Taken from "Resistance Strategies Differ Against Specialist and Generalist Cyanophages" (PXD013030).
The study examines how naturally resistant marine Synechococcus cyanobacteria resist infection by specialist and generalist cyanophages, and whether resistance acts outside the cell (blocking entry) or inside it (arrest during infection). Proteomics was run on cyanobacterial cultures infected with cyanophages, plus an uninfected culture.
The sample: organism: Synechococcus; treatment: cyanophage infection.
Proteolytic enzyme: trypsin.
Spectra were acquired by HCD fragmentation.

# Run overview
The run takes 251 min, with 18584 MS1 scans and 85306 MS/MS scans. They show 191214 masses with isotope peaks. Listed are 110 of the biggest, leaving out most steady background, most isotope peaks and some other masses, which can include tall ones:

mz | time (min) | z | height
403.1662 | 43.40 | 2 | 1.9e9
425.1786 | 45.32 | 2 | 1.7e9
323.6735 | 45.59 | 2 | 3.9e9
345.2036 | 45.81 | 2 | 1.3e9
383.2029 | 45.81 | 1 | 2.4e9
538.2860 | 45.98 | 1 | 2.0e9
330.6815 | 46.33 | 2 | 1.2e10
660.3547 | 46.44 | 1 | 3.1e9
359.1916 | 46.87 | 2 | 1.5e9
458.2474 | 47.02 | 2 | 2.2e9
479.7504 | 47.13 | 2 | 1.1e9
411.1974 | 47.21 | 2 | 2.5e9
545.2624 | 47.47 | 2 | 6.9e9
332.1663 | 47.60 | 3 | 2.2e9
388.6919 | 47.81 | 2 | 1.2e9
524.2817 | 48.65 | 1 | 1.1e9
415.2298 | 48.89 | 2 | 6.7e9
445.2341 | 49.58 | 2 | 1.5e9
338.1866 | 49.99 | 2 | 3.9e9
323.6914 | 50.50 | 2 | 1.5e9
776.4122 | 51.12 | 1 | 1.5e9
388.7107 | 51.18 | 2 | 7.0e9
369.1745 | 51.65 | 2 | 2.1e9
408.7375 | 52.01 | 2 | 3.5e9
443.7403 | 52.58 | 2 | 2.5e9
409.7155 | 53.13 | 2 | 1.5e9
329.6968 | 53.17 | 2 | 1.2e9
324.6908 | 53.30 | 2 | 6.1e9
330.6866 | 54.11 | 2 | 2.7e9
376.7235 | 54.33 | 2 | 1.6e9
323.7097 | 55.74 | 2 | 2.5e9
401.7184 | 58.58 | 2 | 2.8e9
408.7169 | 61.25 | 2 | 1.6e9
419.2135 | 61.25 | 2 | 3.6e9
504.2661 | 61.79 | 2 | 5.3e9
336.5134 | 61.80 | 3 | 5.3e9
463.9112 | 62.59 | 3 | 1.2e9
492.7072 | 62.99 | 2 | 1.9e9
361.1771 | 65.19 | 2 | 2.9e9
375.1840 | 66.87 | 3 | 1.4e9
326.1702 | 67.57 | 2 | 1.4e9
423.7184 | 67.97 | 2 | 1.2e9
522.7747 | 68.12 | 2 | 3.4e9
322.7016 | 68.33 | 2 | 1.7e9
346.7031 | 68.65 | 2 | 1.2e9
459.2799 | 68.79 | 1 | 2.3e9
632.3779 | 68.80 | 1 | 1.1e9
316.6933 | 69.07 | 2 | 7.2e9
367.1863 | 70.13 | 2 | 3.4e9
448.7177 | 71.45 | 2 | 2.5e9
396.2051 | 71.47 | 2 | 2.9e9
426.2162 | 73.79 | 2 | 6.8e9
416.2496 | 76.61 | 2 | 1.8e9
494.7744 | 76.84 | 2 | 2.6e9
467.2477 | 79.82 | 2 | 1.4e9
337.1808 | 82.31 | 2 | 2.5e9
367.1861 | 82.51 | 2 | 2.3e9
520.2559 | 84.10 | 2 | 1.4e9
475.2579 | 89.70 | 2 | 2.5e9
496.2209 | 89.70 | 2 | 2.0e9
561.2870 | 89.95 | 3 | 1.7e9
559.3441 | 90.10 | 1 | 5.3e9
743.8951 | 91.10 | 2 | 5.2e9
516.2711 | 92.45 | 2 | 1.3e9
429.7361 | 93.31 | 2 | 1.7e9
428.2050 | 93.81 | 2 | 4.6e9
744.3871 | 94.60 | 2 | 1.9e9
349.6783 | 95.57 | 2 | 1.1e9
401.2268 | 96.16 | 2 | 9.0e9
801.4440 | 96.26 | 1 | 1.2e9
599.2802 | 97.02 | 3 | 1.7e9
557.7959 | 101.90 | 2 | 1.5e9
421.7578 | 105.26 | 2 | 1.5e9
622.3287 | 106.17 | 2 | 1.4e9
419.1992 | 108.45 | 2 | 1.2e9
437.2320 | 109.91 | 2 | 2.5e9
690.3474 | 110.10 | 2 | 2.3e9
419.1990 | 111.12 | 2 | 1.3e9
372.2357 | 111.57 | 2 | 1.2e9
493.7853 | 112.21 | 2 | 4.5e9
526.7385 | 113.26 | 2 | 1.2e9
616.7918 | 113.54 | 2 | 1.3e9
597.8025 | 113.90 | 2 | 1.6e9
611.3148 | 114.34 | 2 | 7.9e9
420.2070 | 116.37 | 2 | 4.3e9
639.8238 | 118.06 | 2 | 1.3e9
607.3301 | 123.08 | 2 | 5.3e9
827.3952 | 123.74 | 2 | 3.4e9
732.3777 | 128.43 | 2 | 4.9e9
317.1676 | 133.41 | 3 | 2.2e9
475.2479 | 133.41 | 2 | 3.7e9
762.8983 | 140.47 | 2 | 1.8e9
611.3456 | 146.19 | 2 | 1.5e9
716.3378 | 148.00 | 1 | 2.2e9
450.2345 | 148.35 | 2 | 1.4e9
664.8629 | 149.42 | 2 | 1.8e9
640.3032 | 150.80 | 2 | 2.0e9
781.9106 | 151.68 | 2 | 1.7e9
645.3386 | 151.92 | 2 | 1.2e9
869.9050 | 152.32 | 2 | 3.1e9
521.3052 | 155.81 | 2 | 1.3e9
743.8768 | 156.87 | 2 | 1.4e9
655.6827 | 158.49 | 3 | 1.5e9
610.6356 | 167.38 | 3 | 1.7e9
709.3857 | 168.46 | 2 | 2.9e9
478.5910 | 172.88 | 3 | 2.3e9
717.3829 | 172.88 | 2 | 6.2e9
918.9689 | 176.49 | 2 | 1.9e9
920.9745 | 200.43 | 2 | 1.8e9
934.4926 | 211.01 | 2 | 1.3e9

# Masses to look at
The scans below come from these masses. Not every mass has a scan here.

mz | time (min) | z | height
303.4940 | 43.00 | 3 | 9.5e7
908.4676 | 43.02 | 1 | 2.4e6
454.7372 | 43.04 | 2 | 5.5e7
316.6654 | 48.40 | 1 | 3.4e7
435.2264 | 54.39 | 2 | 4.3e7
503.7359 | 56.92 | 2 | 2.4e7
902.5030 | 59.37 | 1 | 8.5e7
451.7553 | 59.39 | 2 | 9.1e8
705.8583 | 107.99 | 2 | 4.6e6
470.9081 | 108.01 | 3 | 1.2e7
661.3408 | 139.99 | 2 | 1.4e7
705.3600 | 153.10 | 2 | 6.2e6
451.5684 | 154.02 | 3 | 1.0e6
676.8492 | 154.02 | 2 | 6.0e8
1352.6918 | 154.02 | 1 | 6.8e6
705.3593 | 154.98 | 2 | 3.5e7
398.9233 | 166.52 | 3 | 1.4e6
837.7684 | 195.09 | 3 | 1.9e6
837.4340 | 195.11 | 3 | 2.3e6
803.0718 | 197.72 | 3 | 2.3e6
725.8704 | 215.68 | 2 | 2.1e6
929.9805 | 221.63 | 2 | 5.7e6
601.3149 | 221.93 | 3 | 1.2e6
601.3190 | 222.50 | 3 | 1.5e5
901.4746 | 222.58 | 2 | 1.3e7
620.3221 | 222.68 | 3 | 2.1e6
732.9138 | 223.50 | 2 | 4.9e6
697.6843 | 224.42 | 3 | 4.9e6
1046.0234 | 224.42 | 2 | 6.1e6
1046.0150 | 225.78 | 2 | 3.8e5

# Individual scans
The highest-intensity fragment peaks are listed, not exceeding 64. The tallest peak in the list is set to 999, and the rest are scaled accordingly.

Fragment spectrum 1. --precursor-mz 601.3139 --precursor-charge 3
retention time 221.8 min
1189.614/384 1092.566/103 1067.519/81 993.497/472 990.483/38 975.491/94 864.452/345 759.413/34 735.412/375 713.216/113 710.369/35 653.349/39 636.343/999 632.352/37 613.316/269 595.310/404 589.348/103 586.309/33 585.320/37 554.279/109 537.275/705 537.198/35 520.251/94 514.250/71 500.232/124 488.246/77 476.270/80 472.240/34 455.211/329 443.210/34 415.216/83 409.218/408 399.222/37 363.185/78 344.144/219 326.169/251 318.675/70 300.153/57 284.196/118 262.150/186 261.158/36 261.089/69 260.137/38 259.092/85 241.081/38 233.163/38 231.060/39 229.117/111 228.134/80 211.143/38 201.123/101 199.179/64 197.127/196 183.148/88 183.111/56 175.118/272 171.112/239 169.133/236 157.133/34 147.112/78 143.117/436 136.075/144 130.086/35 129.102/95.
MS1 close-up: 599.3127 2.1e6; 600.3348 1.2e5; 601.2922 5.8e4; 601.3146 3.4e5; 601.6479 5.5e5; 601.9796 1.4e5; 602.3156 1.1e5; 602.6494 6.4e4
Peptide: GLIDDVPVEEVVQFSR
Probability correct: 0.99
Peak identities:
m/z 636.34: y(5)
m/z 537.28: y(4)
m/z 993.50: y(8)
m/z 143.12: a(2)
m/z 409.22: y(3)
m/z 595.31: y(10)++
m/z 1189.61: y(10)
m/z 735.41: y(6)
m/z 864.45: y(7)
m/z 455.21: int. PVEE
m/z 175.12: y(1)
m/z 613.32: b(6)
m/z 326.17: int. PVE
m/z 171.11: b(2)
m/z 169.13: int. VP-CO
m/z 344.14: int. IDD
m/z 197.13: int. VP
m/z 262.15: y(2)
m/z 284.20: b(3)
m/z 229.12: int. ID
m/z 554.28: int. PVEEV
m/z 1092.57: y(9)
m/z 201.12: int. ID-CO
m/z 975.49: y(8)-H2O
m/z 520.25: y(4)-NH3
m/z 259.09: int. EE
m/z 1067.52: b(10)
m/z 228.13: int. VQ
m/z 488.25: y(8)-H2O++
m/z 514.25: b(5)
m/z 318.68: y(5)++
m/z 653.35: int. PVEEVV
m/z 231.06: int. DD
m/z 260.14: y(4)-H2O++
m/z 241.08: int. EE-H2O
m/z 585.32: a(6)
m/z 399.22: b(4)
m/z 710.37: b(7)
m/z 443.21: int. IDDV
m/z 586.31: y(10)-H2O++

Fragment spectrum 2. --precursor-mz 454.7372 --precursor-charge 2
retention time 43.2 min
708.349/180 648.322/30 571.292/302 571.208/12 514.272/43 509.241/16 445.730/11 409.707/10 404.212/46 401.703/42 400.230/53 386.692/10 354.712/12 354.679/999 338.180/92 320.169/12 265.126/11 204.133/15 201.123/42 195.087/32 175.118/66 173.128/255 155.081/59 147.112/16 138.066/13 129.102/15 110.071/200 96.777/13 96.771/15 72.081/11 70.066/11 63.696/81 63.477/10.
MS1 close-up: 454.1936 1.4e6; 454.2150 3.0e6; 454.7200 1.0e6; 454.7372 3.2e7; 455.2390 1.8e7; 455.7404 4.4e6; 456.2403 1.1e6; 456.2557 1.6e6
Peptide: TVHGNPQR
Probability correct: 0.99
Peak identities:
m/z 354.68: y(6)++
m/z 571.29: y(5)
m/z 173.13: a(2)
m/z 110.07: Imm-H
m/z 708.35: y(6)
m/z 338.18: b(3)
m/z 175.12: y(1)
m/z 400.23: y(3)
m/z 404.21: y(7)++
m/z 514.27: y(4)
m/z 201.12: b(2)
m/z 195.09: int. HG
m/z 509.24: b(5)
m/z 320.17: b(3)-H2O
m/z 70.07: Imm-P
m/z 72.08: Imm-V
m/z 445.73: parent-H2O++

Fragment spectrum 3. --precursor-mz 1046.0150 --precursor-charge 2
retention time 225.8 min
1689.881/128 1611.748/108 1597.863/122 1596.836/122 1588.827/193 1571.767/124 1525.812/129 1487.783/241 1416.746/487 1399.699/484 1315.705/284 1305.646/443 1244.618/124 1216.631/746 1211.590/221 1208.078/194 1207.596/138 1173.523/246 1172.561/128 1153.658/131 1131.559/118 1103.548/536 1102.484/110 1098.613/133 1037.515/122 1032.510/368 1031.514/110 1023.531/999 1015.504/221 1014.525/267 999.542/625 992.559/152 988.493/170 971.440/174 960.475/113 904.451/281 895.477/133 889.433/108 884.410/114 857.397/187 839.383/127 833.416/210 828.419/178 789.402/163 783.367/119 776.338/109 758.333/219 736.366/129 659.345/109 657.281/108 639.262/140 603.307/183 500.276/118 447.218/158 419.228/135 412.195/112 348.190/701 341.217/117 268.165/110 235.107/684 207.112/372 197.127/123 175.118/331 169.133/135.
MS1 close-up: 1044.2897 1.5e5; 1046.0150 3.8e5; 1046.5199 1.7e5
Peptide: AGDGTTTATVLAQAMVEEGLR
Probability correct: 0.90
Peak identities:
m/z 1216.63: y(11)
m/z 1103.55: y(10)
m/z 1416.75: y(13)
m/z 1032.51: y(9)
m/z 175.12: y(1)
m/z 1315.71: y(12)
m/z 904.45: y(8)
m/z 1487.78: y(14)
m/z 758.33: b(9)-H2O
m/z 833.42: y(7)
m/z 1588.83: y(15)
m/z 857.40: b(10)-H2O
m/z 603.31: y(5)
m/z 988.49: b(11)
m/z 1689.88: y(16)
m/z 1037.52: parent-NH3++
m/z 776.34: b(9)
m/z 657.28: b(8)-H2O

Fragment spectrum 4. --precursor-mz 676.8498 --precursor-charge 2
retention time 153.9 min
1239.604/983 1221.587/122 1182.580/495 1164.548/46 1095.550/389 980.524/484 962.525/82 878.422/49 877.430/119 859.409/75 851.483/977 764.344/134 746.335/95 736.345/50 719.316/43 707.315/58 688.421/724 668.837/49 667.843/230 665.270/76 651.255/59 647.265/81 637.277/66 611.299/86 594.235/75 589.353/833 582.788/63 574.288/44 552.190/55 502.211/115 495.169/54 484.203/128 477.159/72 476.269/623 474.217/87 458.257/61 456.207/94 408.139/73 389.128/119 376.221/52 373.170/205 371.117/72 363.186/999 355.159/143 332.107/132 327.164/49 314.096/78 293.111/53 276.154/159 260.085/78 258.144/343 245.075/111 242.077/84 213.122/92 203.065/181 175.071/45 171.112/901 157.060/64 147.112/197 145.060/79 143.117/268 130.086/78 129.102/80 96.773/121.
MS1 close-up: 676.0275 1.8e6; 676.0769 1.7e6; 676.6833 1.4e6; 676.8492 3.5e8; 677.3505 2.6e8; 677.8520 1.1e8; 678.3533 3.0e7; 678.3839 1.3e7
Peptide: LGSDEYVLLSEK
Probability correct: 0.99
Peak identities:
m/z 363.19: y(3)
m/z 1239.60: y(11)
m/z 851.48: y(7)
m/z 171.11: b(2)
m/z 589.35: y(5)
m/z 688.42: y(6)
m/z 476.27: y(4)
m/z 1182.58: y(10)
m/z 980.52: y(8)
m/z 1095.55: y(9)
m/z 258.14: b(3)
m/z 143.12: a(2)
m/z 667.84: parent-H2O++
m/z 373.17: b(4)
m/z 147.11: y(1)
m/z 203.07: int. SD
m/z 276.15: y(2)
m/z 355.16: b(4)-H2O
m/z 764.34: b(7)
m/z 332.11: int. SDE
m/z 484.20: b(5)-H2O
m/z 1221.59: y(11)-H2O
m/z 877.43: b(8)
m/z 389.13: int. GSDE
m/z 502.21: b(5)
m/z 245.08: int. DE
m/z 746.34: b(7)-H2O
m/z 474.22: a(5)
m/z 611.30: y(11)-H2O++
m/z 242.08: int. GSD-H2O
m/z 647.27: b(6)-H2O
m/z 129.10: y(1)-H2O
m/z 145.06: int. GS
m/z 314.10: int. SDE-H2O
m/z 130.09: y(1)-NH3
m/z 260.09: int. GSD
m/z 665.27: b(6)
m/z 859.41: b(8)-H2O
m/z 408.14: int. DEY
m/z 637.28: a(6)
m/z 582.79: y(10)-H2O++
m/z 458.26: y(4)-H2O
m/z 495.17: int. SDEY
m/z 293.11: int. EY
m/z 376.22: int. YVL
m/z 736.35: a(7)
m/z 175.07: int. SD-CO

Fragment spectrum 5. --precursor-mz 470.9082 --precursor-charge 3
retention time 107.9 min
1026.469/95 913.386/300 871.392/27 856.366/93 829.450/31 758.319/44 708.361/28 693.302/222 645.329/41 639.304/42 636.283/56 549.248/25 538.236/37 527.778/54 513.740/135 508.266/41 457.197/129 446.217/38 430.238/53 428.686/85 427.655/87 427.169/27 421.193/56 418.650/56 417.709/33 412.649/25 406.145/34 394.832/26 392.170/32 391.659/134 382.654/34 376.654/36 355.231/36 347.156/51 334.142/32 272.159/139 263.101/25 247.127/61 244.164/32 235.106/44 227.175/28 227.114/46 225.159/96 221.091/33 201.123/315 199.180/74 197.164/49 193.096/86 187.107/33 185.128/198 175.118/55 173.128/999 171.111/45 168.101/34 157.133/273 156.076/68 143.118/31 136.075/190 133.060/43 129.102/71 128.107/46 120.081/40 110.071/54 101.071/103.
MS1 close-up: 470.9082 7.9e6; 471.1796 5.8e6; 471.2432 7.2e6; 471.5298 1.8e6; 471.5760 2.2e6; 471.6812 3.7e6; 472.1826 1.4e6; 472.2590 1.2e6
Peptide: TVAIIGYGSQGHAH
Probability correct: 0.99
Peak identities:
m/z 173.13: a(2)
m/z 201.12: b(2)
m/z 913.39: y(9)
m/z 157.13: int. AI-CO
m/z 693.30: y(7)
m/z 185.13: int. AI
m/z 136.08: Imm-Y
m/z 272.16: b(3)
m/z 513.74: y(10)++
m/z 457.20: y(9)++
m/z 101.07: Imm-Q
m/z 1026.47: y(10)
m/z 856.37: y(8)
m/z 193.10: int. GY-CO
m/z 428.69: y(8)++
m/z 199.18: int. II-CO
m/z 156.08: y(1)
m/z 421.19: y(4)
m/z 636.28: y(6)
m/z 110.07: Imm-H
m/z 347.16: y(7)++
m/z 227.11: y(2)
m/z 171.11: int. VA
m/z 355.23: int. AIIG
m/z 221.09: int. GY
m/z 244.16: a(3)
m/z 143.12: int. VA-CO
m/z 227.18: int. II
m/z 549.25: y(5)

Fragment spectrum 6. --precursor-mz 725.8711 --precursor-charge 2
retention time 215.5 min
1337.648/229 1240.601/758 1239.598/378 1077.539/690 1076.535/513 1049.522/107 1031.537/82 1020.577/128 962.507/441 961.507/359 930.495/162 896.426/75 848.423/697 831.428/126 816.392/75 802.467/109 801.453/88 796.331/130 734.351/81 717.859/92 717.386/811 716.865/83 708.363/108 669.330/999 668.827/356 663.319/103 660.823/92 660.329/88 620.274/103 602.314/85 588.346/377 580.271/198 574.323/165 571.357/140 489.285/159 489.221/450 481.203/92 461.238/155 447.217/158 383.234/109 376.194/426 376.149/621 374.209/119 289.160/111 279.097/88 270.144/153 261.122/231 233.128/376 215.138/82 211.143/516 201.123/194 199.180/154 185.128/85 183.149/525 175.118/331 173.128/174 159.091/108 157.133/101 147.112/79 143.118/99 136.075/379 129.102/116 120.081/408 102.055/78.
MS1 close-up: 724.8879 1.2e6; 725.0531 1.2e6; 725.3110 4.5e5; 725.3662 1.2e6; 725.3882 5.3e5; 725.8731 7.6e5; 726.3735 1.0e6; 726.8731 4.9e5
Peptide: LPYDLMEVISNR isolated at M+1
Probability correct: 0.99
Peak identities:
m/z 669.33: y(11)++ isotope
m/z 717.39: y(6)
m/z 1240.60: y(10) isotope
m/z 848.42: y(7)
m/z 1077.54: y(9) isotope
m/z 376.15: int. PYD
m/z 183.15: a(2)
m/z 211.14: b(2)
m/z 1076.54: y(9)
m/z 962.51: y(8) isotope
m/z 376.19: y(3)
m/z 136.08: Imm-Y
m/z 1239.60: y(10)
m/z 588.35: y(5)
m/z 233.13: int. PY-CO
m/z 961.51: y(8)
m/z 668.83: y(11)++
m/z 175.12: y(1)
m/z 261.12: int. PY
m/z 201.12: int. IS
m/z 173.13: int. IS-CO
m/z 574.32: a(5)
m/z 374.21: b(3)
m/z 289.16: y(2)
m/z 620.27: int. PYDLM
m/z 279.10: int. YD
m/z 602.31: b(5)
m/z 716.87: parent-NH3++
m/z 102.06: Imm-E

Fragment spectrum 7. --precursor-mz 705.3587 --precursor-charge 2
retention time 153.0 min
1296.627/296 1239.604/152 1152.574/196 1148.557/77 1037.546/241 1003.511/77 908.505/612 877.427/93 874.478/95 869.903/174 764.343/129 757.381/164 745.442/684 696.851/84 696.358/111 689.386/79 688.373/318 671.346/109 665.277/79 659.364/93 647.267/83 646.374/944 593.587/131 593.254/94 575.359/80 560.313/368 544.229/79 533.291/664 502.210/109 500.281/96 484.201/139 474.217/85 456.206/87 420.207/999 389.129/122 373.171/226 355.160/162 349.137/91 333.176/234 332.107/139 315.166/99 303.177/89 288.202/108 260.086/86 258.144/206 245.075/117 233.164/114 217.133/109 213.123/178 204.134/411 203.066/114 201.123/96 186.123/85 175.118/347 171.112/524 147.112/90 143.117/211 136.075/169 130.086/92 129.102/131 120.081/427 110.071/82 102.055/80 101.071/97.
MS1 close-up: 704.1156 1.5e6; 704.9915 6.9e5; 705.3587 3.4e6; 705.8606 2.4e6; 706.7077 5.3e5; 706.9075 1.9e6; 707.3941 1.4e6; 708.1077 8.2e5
Against scan 4, this peptide measures about 57.02 Da heavier. Recurring here: scan 4's b(2), b(3), b(4), b(5), b(6), b(7), b(8) and y(1). Shifted by that mass: that scan's y(2) to 333.18, y(3) to 420.21, y(4) to 533.29, y(5) to 646.37, y(6) to 745.44.
Peptide: LGSDEYVLLSE[Carbamidomethyl]K
Probability correct: 0.70
Close rivals: LGSDEYVLLSEK[Carbamidomethyl] (0.05)
Peak identities for the first candidate:
m/z 420.21: y(3)
m/z 646.37: y(5)
m/z 745.44: y(6)
m/z 533.29: y(4)
m/z 908.51: y(7)
m/z 171.11: b(2)
m/z 1296.63: y(11)
m/z 1037.55: y(8)
m/z 333.18: y(2)
m/z 373.17: b(4)
m/z 143.12: a(2)
m/z 258.14: b(3)
m/z 1152.57: y(9)
m/z 136.08: Imm-Y
m/z 355.16: b(4)-H2O
m/z 1239.60: y(10)
m/z 332.11: int. SDE
m/z 484.20: b(5)-H2O
m/z 129.10: y(1)-H2O
m/z 764.34: b(7)
m/z 389.13: int. GSDE
m/z 245.08: int. DE
m/z 203.07: int. SD
m/z 696.36: parent-H2O++
m/z 502.21: b(5)
m/z 315.17: y(2)-H2O
m/z 201.12: int. LS
m/z 877.43: b(8)
m/z 130.09: y(1)-NH3
m/z 147.11: y(1)
m/z 260.09: int. GSD
m/z 474.22: a(5)
m/z 696.85: parent-NH3++
m/z 647.27: b(6)-H2O
m/z 102.06: Imm-E
m/z 665.28: b(6)

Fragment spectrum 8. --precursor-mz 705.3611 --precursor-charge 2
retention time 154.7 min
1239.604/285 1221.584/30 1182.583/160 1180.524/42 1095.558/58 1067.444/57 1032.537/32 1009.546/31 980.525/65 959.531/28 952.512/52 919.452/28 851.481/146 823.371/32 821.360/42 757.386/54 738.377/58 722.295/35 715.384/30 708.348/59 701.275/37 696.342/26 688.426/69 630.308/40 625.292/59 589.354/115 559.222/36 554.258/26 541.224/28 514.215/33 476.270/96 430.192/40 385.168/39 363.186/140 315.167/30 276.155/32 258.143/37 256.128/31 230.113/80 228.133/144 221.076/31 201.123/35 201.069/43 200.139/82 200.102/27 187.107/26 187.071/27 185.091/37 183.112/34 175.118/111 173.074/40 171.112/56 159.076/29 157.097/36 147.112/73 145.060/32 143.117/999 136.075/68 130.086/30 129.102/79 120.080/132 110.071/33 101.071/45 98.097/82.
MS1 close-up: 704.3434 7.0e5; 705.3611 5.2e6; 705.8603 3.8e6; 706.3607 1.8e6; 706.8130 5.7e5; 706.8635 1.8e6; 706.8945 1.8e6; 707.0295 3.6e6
Relative to scan 4, the neutral mass is about 57.02 Da heavier. The peaks in common include scan 4's y(4), y(5), y(6), y(7), y(8), y(9), y(10) and y(11). Moved by the same mass: that scan's b(2) to 228.13, b(3) to 315.17, b(4) to 430.19, b(6) to 722.30, b(7) to 821.36.
Peptide: [Carbamidomethyl]-LGSDEYVLLSEK
Probability correct: 0.75
Peak identities:
m/z 143.12: a(1)
m/z 1239.60: y(11)
m/z 1182.58: y(10)
m/z 851.48: y(7)
m/z 228.13: b(2)
m/z 363.19: y(3)
m/z 589.35: y(5)
m/z 476.27: y(4)
m/z 200.14: a(2)
m/z 129.10: y(1)-H2O
m/z 147.11: y(1)
m/z 688.43: y(6)
m/z 136.08: Imm-Y
m/z 980.53: y(8)
m/z 1095.56: y(9)
m/z 171.11: b(1)
m/z 821.36: b(7)
m/z 430.19: b(4)
m/z 258.14: y(2)-H2O
m/z 722.30: b(6)
m/z 201.12: int. LS
m/z 183.11: int. LS-H2O
m/z 276.16: y(2)
m/z 145.06: int. GS
m/z 1221.58: y(11)-H2O
m/z 315.17: b(3)
m/z 130.09: y(1)-NH3
m/z 541.22: b(5)-H2O

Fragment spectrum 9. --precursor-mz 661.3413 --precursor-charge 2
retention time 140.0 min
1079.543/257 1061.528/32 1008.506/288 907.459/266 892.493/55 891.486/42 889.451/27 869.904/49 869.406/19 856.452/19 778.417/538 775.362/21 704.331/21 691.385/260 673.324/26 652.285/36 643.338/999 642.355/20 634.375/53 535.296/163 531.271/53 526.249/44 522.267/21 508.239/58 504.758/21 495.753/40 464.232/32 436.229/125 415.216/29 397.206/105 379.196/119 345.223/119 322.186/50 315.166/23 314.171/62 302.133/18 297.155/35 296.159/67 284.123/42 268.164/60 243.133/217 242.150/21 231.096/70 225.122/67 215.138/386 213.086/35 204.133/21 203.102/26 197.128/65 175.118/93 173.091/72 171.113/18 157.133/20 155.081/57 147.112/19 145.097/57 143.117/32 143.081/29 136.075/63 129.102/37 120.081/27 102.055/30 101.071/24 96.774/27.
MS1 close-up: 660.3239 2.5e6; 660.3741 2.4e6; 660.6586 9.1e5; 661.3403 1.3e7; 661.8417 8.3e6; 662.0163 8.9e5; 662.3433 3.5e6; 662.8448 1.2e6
Peptide: ELATESGVVNFR
Probability correct: 0.99
Peak identities:
m/z 778.42: y(7)
m/z 215.14: a(2)
m/z 1008.51: y(9)
m/z 907.46: y(8)
m/z 691.39: y(6)
m/z 1079.54: y(10)
m/z 243.13: b(2)
m/z 535.30: y(4)
m/z 436.23: y(3)
m/z 397.21: b(4)-H2O
m/z 175.12: y(1)
m/z 173.09: int. AT
m/z 231.10: int. TE
m/z 296.16: b(3)-H2O
m/z 225.12: b(2)-H2O
m/z 314.17: b(3)
m/z 145.10: int. AT-CO
m/z 155.08: int. AT-H2O
m/z 531.27: y(10)-H2O++
m/z 322.19: y(2)
m/z 526.25: b(5)-H2O
m/z 284.12: int. ATE-H2O
m/z 495.75: y(9)-H2O++
m/z 213.09: int. TE-H2O
m/z 1061.53: y(10)-H2O
m/z 102.06: a(1)
m/z 415.22: b(4)
m/z 120.08: Imm-F
m/z 889.45: y(8)-H2O
m/z 203.10: int. TE-CO
m/z 504.76: y(9)++
m/z 302.13: int. ATE

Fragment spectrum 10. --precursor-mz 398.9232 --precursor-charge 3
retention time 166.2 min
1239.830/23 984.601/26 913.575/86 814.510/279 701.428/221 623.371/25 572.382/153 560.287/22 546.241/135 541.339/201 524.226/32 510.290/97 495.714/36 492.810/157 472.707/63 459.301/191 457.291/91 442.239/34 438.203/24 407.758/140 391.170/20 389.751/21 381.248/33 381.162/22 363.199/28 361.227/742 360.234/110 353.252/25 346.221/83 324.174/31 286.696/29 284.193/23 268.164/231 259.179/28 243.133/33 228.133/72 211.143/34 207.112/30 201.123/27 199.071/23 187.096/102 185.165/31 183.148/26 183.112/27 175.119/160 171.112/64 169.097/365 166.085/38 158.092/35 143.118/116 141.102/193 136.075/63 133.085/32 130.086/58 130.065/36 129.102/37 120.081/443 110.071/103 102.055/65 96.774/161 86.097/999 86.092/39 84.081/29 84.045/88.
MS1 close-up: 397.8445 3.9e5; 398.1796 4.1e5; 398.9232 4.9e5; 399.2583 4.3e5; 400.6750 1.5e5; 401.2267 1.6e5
Peptide: IPAVLELVK[Carbamidomethyl]R
Probability correct: 0.90
Peak identities:
m/z 86.10: Imm-L/I
m/z 361.23: y(9)+++
m/z 169.10: int. PA
m/z 814.51: y(6)
m/z 268.16: int. PAV
m/z 701.43: y(5)
m/z 541.34: y(9)++
m/z 141.10: int. PA-CO
m/z 459.30: y(3)
m/z 175.12: y(1)
m/z 492.81: y(8)++
m/z 572.38: y(4)
m/z 407.76: y(6)++
m/z 143.12: int. AV-CO
m/z 360.23: y(2)
m/z 510.29: int. PAVLE
m/z 457.29: y(7)++
m/z 84.05: Imm-E-H2O
m/z 913.58: y(7)
m/z 102.06: Imm-E
m/z 171.11: int. AV
m/z 158.09: y(1)-NH3
m/z 211.14: b(2)
m/z 381.25: b(4)
m/z 243.13: int. LE
m/z 286.70: y(4)++
m/z 984.60: y(8)
m/z 183.15: a(2)
m/z 353.25: a(4)
m/z 623.37: b(6)
m/z 284.19: int. AVL

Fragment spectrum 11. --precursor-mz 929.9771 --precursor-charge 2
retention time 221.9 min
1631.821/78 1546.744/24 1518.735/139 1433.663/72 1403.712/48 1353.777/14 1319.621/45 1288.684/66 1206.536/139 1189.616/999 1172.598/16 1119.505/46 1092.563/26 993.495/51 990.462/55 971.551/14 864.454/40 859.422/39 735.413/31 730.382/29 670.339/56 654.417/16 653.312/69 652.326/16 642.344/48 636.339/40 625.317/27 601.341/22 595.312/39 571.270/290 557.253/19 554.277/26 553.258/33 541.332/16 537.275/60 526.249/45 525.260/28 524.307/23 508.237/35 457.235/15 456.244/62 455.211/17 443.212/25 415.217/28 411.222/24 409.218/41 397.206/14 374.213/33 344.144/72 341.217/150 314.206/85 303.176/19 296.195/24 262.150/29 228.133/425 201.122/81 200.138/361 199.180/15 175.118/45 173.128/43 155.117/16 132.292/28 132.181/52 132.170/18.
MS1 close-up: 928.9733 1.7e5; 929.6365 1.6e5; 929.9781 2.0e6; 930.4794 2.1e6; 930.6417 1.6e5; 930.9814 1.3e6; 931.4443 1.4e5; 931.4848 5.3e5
Relative to scan 1, this peptide measures about 57.02 Da heavier. The peaks in common include that scan's y(4), y(5), y(6), y(7), y(8), y(9), y(10) and y(10)++. Moved by the same mass: scan 1's b(2) to 228.13, b(3) to 341.22, b(4) to 456.24, b(5) to 571.27, b(6) to 670.34.
Peptide: [Carbamidomethyl]-GLIDDVPVEEVVQFSR
Probability correct: 0.65
Peak identities:
m/z 1189.62: y(10)
m/z 228.13: b(2)
m/z 200.14: a(2)
m/z 571.27: b(5)
m/z 341.22: b(3)
m/z 1518.74: y(13)
m/z 1631.82: y(14)
m/z 344.14: int. IDD
m/z 1288.68: y(11)
m/z 456.24: b(4)
m/z 537.28: y(4)
m/z 670.34: b(6)
m/z 993.50: y(8)
m/z 1403.71: y(12)
m/z 642.34: a(6)
m/z 175.12: y(1)
m/z 409.22: y(3)
m/z 636.34: y(5)
m/z 864.45: y(7)
m/z 595.31: y(10)++
m/z 553.26: b(5)-H2O
m/z 735.41: y(6)
m/z 262.15: y(2)
m/z 554.28: int. PVEEV
m/z 1092.56: y(9)
m/z 443.21: int. IDDV
m/z 296.20: int. VPV
m/z 411.22: int. DVPV
m/z 455.21: int. PVEE
m/z 1172.60: y(10)-NH3
m/z 652.33: b(6)-H2O

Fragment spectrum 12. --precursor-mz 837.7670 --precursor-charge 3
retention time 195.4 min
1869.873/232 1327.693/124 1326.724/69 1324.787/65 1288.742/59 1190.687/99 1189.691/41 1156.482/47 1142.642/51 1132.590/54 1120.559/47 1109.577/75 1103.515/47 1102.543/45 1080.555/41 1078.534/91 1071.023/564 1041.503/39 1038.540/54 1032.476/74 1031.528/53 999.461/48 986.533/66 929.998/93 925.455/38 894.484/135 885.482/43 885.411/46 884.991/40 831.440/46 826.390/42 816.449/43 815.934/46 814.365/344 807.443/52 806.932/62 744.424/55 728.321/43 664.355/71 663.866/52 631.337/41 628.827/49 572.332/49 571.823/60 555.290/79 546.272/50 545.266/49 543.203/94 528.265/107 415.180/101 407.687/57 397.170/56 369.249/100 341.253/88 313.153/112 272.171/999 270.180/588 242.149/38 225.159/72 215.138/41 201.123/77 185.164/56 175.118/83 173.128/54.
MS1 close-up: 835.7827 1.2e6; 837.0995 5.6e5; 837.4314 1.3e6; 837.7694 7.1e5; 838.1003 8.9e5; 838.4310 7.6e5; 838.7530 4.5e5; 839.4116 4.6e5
Peptide: GVLVPC[Carbamidomethyl]LSRPDVIAFAPGDSADPR isolated at M+2
Probability correct: 0.90
Peak identities:
m/z 272.17: y(2)
m/z 270.18: b(3)
m/z 1071.02: y(20)++
m/z 814.37: y(8)
m/z 369.25: b(4)
m/z 543.20: int. PGDSAD
m/z 341.25: a(4)
m/z 175.12: y(1)
m/z 201.12: int. LS
m/z 1032.48: y(10)
m/z 407.69: y(8)++
m/z 173.13: int. LS-CO
m/z 546.27: y(5) isotope
m/z 545.27: y(5)
m/z 1120.56: y(21)++
m/z 1103.52: y(11)
m/z 885.41: y(9)

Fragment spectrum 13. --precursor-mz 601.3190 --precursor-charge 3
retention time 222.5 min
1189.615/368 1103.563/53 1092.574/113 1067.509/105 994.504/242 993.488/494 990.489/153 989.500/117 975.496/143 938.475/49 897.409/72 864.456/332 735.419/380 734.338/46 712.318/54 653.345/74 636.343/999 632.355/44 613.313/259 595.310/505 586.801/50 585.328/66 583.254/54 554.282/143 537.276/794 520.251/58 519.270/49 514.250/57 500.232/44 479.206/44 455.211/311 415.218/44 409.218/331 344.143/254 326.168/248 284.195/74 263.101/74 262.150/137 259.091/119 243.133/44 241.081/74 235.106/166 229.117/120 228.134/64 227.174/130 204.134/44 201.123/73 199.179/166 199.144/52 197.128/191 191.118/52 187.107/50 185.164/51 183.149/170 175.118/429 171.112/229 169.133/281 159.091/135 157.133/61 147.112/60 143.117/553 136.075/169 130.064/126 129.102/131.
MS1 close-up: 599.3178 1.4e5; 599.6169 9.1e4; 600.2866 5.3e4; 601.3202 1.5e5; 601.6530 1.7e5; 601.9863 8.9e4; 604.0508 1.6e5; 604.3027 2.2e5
Same precursor as scan 1. Shared peaks include scan 1's y(4), y(5), y(6), y(7), y(8), y(9), y(10) and y(10)++.
Peptide: GLIDDVPVEEVVQFSR
Probability correct: 0.90
Peak identities:
m/z 636.34: y(5)
m/z 537.28: y(4)
m/z 143.12: a(2)
m/z 595.31: y(10)++
m/z 993.49: y(8)
m/z 175.12: y(1)
m/z 735.42: y(6)
m/z 1189.62: y(10)
m/z 864.46: y(7)
m/z 409.22: y(3)
m/z 455.21: int. PVEE
m/z 169.13: int. VP-CO
m/z 613.31: b(6)
m/z 344.14: int. IDD
m/z 326.17: int. PVE
m/z 171.11: b(2)
m/z 197.13: int. VP
m/z 199.18: int. LI-CO
m/z 235.11: int. FS
m/z 975.50: y(8)-H2O
m/z 554.28: int. PVEEV
m/z 262.15: y(2)
m/z 227.17: int. LI
m/z 229.12: int. ID
m/z 259.09: int. EE
m/z 1092.57: y(9)
m/z 1067.51: b(10)
m/z 241.08: int. EE-H2O
m/z 284.20: b(3)
m/z 653.35: int. PVEEVV
m/z 201.12: int. ID-CO
m/z 228.13: int. VQ
m/z 520.25: y(4)-NH3
m/z 514.25: b(5)
m/z 199.14: int. VV
m/z 586.80: y(10)-NH3++
m/z 938.48: b(9)
m/z 519.27: y(4)-H2O

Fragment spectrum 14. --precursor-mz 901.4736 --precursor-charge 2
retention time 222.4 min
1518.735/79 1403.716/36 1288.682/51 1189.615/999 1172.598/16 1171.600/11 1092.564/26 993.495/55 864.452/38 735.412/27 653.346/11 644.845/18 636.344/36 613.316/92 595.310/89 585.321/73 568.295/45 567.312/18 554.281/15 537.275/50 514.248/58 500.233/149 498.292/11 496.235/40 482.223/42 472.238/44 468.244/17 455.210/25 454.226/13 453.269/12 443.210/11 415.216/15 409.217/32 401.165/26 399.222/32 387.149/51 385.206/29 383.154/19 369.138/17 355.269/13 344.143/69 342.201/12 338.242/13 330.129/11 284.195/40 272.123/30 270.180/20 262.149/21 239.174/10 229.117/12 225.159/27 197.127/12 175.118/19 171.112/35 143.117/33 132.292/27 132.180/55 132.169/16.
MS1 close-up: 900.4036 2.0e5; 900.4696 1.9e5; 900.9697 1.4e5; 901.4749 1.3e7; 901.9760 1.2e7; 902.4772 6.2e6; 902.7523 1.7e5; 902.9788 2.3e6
Same neutral mass as scan 13, at another charge and at about the same time. Recurring here: that scan's y(4), y(5), y(6), y(7), y(8), y(9), y(10) and y(10)++.
Peptide: GLIDDVPVEEVVQFSR
Probability correct: 0.90
Peak identities:
m/z 1189.62: y(10)
m/z 613.32: b(6)
m/z 595.31: y(10)++
m/z 1518.74: y(13)
m/z 585.32: a(6)
m/z 344.14: int. IDD
m/z 514.25: b(5)
m/z 993.50: y(8)
m/z 1288.68: y(11)
m/z 537.28: y(4)
m/z 284.20: b(3)
m/z 496.24: b(5)-H2O
m/z 864.45: y(7)
m/z 636.34: y(5)
m/z 1403.72: y(12)
m/z 171.11: b(2)
m/z 143.12: a(2)
m/z 409.22: y(3)
m/z 399.22: b(4)
m/z 735.41: y(6)
m/z 1092.56: y(9)
m/z 455.21: int. PVEE
m/z 262.15: y(2)
m/z 175.12: y(1)
m/z 644.85: y(11)++
m/z 1172.60: y(10)-NH3
m/z 554.28: int. PVEEV
m/z 197.13: int. VP
m/z 229.12: int. ID
m/z 342.20: int. LID
m/z 1171.60: y(10)-H2O
m/z 330.13: int. DDV
m/z 443.21: int. IDDV
m/z 653.35: int. PVEEVV

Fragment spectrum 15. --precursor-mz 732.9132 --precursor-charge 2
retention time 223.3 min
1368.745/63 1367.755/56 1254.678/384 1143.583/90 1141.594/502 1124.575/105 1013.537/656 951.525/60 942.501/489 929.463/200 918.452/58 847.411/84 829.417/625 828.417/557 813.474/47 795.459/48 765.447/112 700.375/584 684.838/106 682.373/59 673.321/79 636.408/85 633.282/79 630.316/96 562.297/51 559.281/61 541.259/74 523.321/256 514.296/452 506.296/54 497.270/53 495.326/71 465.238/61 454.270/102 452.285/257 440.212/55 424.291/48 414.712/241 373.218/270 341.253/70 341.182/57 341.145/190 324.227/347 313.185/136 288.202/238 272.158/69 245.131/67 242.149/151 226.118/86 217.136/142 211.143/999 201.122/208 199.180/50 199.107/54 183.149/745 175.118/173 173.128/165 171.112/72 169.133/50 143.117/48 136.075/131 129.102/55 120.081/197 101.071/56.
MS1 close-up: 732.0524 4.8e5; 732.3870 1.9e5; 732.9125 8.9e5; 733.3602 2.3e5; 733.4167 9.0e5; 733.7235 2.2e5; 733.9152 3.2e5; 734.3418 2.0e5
Peptide: none found

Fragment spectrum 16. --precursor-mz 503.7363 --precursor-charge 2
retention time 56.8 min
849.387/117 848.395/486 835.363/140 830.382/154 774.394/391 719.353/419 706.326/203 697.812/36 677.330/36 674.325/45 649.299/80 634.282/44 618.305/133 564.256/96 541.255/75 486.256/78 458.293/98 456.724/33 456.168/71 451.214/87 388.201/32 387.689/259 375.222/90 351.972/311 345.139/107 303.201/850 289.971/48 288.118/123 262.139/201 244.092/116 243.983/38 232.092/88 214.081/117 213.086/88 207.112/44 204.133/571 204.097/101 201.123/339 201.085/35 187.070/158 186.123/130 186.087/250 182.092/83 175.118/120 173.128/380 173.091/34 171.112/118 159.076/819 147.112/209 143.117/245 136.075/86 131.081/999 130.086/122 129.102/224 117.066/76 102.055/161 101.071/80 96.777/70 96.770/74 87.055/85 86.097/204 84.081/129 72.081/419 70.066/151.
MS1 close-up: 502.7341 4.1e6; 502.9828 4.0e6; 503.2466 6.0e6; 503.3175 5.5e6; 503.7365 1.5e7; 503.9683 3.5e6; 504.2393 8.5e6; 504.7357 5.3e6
Peptide: SAETDQIDK
Probability correct: 0.99
Peak identities:
m/z 131.08: a(2)
m/z 159.08: b(2)
m/z 848.40: y(7)
m/z 719.35: y(6)
m/z 129.10: y(1)-H2O
m/z 147.11: y(1)
m/z 86.10: Imm-L/I
m/z 262.14: y(2)
m/z 102.06: Imm-E
m/z 830.38: y(7)-H2O
m/z 618.31: y(5)
m/z 84.08: Imm-K-NH3
m/z 288.12: b(3)
m/z 130.09: y(1)-NH3
m/z 345.14: int. TDQ
m/z 375.22: y(3)
m/z 451.21: y(8)-H2O++
m/z 101.07: Imm-Q
m/z 486.26: y(4)-NH3

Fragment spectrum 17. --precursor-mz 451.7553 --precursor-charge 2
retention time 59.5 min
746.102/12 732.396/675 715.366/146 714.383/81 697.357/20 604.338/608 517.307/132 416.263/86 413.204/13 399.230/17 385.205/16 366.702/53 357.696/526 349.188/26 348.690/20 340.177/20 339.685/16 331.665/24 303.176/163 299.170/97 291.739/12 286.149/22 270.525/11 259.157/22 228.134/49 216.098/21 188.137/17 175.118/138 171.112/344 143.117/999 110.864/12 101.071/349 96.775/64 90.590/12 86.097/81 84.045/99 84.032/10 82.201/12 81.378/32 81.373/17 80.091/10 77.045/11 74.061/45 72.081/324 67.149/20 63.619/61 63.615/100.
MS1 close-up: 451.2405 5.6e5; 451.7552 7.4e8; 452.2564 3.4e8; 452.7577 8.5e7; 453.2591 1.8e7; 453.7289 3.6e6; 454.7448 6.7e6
Peptide: AVQSTLQR
Probability correct: 0.99
Peak identities:
m/z 143.12: a(2)
m/z 732.40: y(6)
m/z 604.34: y(5)
m/z 357.70: y(6)-H2O++
m/z 101.07: Imm-Q
m/z 171.11: b(2)
m/z 72.08: Imm-V
m/z 303.18: y(2)
m/z 715.37: y(6)-NH3
m/z 175.12: y(1)
m/z 517.31: y(4)
m/z 84.05: Imm-Q-NH3
m/z 299.17: b(3)
m/z 416.26: y(3)
m/z 714.38: y(6)-H2O
m/z 86.10: Imm-L/I
m/z 366.70: y(6)++
m/z 228.13: int. VQ
m/z 74.06: Imm-T
m/z 259.16: y(4)++
m/z 286.15: y(2)-NH3
m/z 216.10: int. QS
m/z 399.23: y(3)-NH3

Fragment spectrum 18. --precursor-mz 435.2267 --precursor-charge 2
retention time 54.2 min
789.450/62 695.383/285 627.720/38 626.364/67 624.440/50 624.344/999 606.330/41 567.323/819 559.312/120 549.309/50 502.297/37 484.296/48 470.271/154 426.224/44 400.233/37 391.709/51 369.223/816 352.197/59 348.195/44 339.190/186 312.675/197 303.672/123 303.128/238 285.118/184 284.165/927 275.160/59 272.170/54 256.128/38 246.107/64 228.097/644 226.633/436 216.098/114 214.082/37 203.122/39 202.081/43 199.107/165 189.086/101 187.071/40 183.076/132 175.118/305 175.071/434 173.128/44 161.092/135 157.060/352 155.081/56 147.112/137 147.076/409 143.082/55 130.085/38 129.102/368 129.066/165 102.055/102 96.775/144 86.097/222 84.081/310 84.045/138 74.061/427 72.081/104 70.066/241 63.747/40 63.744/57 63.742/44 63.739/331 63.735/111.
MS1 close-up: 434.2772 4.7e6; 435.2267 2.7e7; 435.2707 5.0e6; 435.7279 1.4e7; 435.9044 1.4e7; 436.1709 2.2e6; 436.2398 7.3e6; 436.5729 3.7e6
Peptide: SSAGPTPPR
Probability correct: 0.99
Peak identities:
m/z 624.34: y(6)
m/z 284.17: y(5)++
m/z 567.32: y(5)
m/z 369.22: y(3)
m/z 228.10: b(3)-H2O
m/z 226.63: y(4)-H2O++
m/z 175.07: b(2)
m/z 74.06: Imm-T
m/z 147.08: a(2)
m/z 157.06: b(2)-H2O
m/z 175.12: y(1)
m/z 695.38: y(7)
m/z 70.07: Imm-P
m/z 303.13: b(4)
m/z 312.68: y(6)++
m/z 339.19: y(7)-H2O++
m/z 285.12: b(4)-H2O
m/z 199.11: int. PT
m/z 129.07: int. AG
m/z 470.27: y(4)
m/z 303.67: y(6)-H2O++
m/z 216.10: int. SAG
m/z 246.11: b(3)
m/z 352.20: y(3)-NH3
m/z 275.16: y(5)-H2O++
m/z 155.08: int. GP
m/z 272.17: y(2)
m/z 391.71: y(8)++
m/z 549.31: y(5)-H2O
m/z 426.22: parent-H2O++
m/z 348.20: y(7)++
m/z 606.33: y(6)-H2O
m/z 256.13: int. GPT

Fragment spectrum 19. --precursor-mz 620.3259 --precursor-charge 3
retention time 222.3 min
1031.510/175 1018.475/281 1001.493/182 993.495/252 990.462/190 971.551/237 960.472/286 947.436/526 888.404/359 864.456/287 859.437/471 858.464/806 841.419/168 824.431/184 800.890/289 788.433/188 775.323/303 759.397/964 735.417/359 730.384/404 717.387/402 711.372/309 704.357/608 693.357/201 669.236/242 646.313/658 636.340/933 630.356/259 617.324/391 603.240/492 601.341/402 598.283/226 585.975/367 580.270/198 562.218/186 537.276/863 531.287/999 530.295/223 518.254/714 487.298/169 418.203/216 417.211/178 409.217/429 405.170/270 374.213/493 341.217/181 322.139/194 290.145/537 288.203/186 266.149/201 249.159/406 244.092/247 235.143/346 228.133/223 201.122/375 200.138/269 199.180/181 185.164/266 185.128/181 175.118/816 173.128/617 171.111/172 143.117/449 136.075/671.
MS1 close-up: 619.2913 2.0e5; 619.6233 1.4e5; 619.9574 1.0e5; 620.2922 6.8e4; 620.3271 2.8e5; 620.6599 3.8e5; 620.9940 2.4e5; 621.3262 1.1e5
Peptide: [Carbamidomethyl]-GLIDDVPVEEVVQFSR
Probability correct: 0.40
Close rivals: FANGDPTALLVIDNELR isolated at M+1 (0.05)
Peak identities for the first candidate:
m/z 636.34: y(5)
m/z 537.28: y(4)
m/z 175.12: y(1)
m/z 409.22: y(3)
m/z 735.42: y(6)
m/z 864.46: y(7)
m/z 200.14: a(2)
m/z 993.50: y(8)
m/z 228.13: b(2)
m/z 693.36: y(12)-H2O++
m/z 341.22: b(3)

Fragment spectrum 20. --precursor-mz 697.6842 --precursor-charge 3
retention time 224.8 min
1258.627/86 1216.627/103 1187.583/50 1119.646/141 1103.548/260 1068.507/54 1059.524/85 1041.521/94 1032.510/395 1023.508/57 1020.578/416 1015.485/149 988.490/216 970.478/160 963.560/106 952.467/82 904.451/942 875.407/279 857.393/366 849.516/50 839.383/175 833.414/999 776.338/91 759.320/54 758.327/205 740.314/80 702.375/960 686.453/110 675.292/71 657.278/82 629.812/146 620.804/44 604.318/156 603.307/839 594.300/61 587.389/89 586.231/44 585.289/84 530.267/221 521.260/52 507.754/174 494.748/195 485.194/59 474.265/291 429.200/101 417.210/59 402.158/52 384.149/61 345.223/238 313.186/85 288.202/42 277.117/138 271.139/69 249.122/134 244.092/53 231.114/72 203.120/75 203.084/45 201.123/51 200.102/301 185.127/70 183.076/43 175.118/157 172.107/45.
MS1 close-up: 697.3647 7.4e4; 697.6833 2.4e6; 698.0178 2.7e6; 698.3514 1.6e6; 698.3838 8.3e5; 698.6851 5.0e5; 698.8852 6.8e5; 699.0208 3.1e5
The same neutral mass as scan 3, at another charge. Shared peaks include that scan's b(11), y(1), y(5), y(7), y(8), y(9), y(10) and y(11).
Peptide: AGDGTTTATVLAQAMVEEGLR
Probability correct: 0.99
Peak identities:
m/z 833.41: y(7)
m/z 702.38: y(6)
m/z 904.45: y(8)
m/z 603.31: y(5)
m/z 1032.51: y(9)
m/z 857.39: b(10)-H2O
m/z 200.10: int. AQ
m/z 474.27: y(4)
m/z 875.41: b(10)
m/z 1103.55: y(10)
m/z 345.22: y(3)
m/z 988.49: b(11)
m/z 758.33: b(9)-H2O
m/z 507.75: y(9)-H2O++
m/z 970.48: b(11)-H2O
m/z 175.12: y(1)
m/z 1015.49: y(9)-NH3
m/z 1216.63: y(11)
m/z 1041.52: b(12)-H2O
m/z 776.34: b(9)
m/z 1258.63: b(14)
m/z 1059.52: b(12)
m/z 313.19: int. LAQ
m/z 657.28: b(8)-H2O
m/z 203.12: int. MV-CO
m/z 231.11: int. MV
m/z 675.29: b(8)
m/z 185.13: int. LA
m/z 271.14: int. AQA
m/z 384.15: b(5)-H2O
m/z 485.19: b(6)-H2O
m/z 417.21: y(7)++
m/z 244.09: b(3)
m/z 402.16: b(5)
m/z 201.12: int. TV
m/z 1187.58: b(13)
m/z 172.11: int. AQ-CO
m/z 203.08: int. AM
m/z 288.20: y(2)

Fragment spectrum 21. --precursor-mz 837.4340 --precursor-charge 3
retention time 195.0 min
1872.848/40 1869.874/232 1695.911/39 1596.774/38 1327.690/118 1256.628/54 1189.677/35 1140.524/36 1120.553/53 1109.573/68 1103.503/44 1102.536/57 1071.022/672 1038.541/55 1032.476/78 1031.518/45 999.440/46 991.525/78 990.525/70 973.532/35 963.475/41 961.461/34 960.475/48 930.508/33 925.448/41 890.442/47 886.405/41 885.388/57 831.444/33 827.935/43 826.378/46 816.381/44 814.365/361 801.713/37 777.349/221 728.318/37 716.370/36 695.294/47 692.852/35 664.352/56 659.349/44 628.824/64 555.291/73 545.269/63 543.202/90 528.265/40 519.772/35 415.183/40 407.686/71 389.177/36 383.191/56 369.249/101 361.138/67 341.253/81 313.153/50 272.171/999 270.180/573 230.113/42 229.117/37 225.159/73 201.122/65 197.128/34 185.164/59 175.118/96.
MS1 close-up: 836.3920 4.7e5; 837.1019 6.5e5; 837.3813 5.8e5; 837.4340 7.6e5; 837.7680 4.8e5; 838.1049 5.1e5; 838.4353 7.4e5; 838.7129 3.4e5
Peptide: GVLVPC[Carbamidomethyl]LSRPDVIAFAPGDSADPR isolated at M+1
Probability correct: 0.90
Peak identities:
m/z 272.17: y(2)
m/z 1071.02: y(20)++
m/z 270.18: b(3)
m/z 814.37: y(8)
m/z 369.25: b(4)
m/z 175.12: y(1)
m/z 543.20: int. PGDSAD
m/z 341.25: a(4)
m/z 1032.48: y(10)
m/z 407.69: y(8)++
m/z 201.12: int. LS
m/z 545.27: y(5)
m/z 1120.55: y(21)++
m/z 1103.50: y(11)
m/z 1695.91: b(16)
m/z 197.13: int. VP

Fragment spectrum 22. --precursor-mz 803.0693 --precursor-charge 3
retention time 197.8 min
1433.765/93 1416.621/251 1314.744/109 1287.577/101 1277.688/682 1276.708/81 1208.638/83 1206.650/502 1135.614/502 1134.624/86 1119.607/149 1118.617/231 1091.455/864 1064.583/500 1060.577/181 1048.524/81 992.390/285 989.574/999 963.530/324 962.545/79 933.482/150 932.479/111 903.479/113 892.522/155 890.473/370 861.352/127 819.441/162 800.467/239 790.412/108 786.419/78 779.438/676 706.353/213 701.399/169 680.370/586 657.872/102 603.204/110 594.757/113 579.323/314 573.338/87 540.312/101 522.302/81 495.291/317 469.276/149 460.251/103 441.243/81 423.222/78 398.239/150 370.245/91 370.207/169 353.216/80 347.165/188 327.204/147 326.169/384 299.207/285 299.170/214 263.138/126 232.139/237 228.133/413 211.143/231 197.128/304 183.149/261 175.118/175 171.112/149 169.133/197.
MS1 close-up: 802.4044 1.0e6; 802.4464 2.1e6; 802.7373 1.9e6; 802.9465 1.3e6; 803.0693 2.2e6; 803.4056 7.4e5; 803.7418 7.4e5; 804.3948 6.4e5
Peptide: YC[Carbamidomethyl]TIDHAMVPVEPIVTGAYLR isolated at M+2
Probability correct: 0.99
Peak identities:
m/z 989.57: y(9)
m/z 1091.46: b(9)
m/z 779.44: y(7)
m/z 680.37: y(6)
m/z 326.17: int. PVE
m/z 495.29: y(9)++
m/z 579.32: y(5)
m/z 992.39: b(8)
m/z 1416.62: b(12)
m/z 1118.62: y(10)
m/z 175.12: y(1)
m/z 892.52: y(8)
m/z 861.35: b(7)
m/z 594.76: b(10)++
m/z 1314.74: y(12)
m/z 657.87: y(12)++
m/z 1287.58: b(11)
m/z 522.30: y(4)
m/z 423.22: int. PVEP

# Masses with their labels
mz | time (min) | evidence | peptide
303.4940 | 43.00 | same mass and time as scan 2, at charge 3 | TVHGNPQR
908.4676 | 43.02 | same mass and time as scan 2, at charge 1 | TVHGNPQR
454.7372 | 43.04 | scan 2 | TVHGNPQR
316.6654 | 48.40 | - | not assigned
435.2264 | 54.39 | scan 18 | SSAGPTPPR
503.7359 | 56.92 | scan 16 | SAETDQIDK
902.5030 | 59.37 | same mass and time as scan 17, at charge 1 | AVQSTLQR
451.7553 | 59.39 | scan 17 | AVQSTLQR
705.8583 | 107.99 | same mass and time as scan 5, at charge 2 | TVAIIGYGSQGHAH
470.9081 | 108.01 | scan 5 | TVAIIGYGSQGHAH
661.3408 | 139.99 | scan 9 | ELATESGVVNFR
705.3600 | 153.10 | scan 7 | LGSDEYVLLSE[Carbamidomethyl]K (uncertain)
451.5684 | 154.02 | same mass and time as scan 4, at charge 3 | LGSDEYVLLSEK
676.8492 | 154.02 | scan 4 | LGSDEYVLLSEK
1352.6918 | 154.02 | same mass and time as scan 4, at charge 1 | LGSDEYVLLSEK
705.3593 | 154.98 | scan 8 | [Carbamidomethyl]-LGSDEYVLLSEK (uncertain)
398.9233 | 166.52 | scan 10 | IPAVLELVK[Carbamidomethyl]R
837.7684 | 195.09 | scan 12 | GVLVPC[Carbamidomethyl]LSRPDVIAFAPGDSADPR isolated at M+2
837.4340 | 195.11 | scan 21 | GVLVPC[Carbamidomethyl]LSRPDVIAFAPGDSADPR isolated at M+1
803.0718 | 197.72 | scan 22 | YC[Carbamidomethyl]TIDHAMVPVEPIVTGAYLR isolated at M+2
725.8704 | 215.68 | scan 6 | LPYDLMEVISNR isolated at M+1
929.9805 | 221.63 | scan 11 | [Carbamidomethyl]-GLIDDVPVEEVVQFSR (uncertain)
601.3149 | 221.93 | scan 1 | GLIDDVPVEEVVQFSR
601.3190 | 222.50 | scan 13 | GLIDDVPVEEVVQFSR
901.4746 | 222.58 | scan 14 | GLIDDVPVEEVVQFSR
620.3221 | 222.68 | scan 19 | [Carbamidomethyl]-GLIDDVPVEEVVQFSR (only a guess)
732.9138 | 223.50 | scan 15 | not assigned
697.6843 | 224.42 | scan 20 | AGDGTTTATVLAQAMVEEGLR
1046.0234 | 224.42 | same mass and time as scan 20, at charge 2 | AGDGTTTATVLAQAMVEEGLR
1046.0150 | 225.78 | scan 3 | AGDGTTTATVLAQAMVEEGLR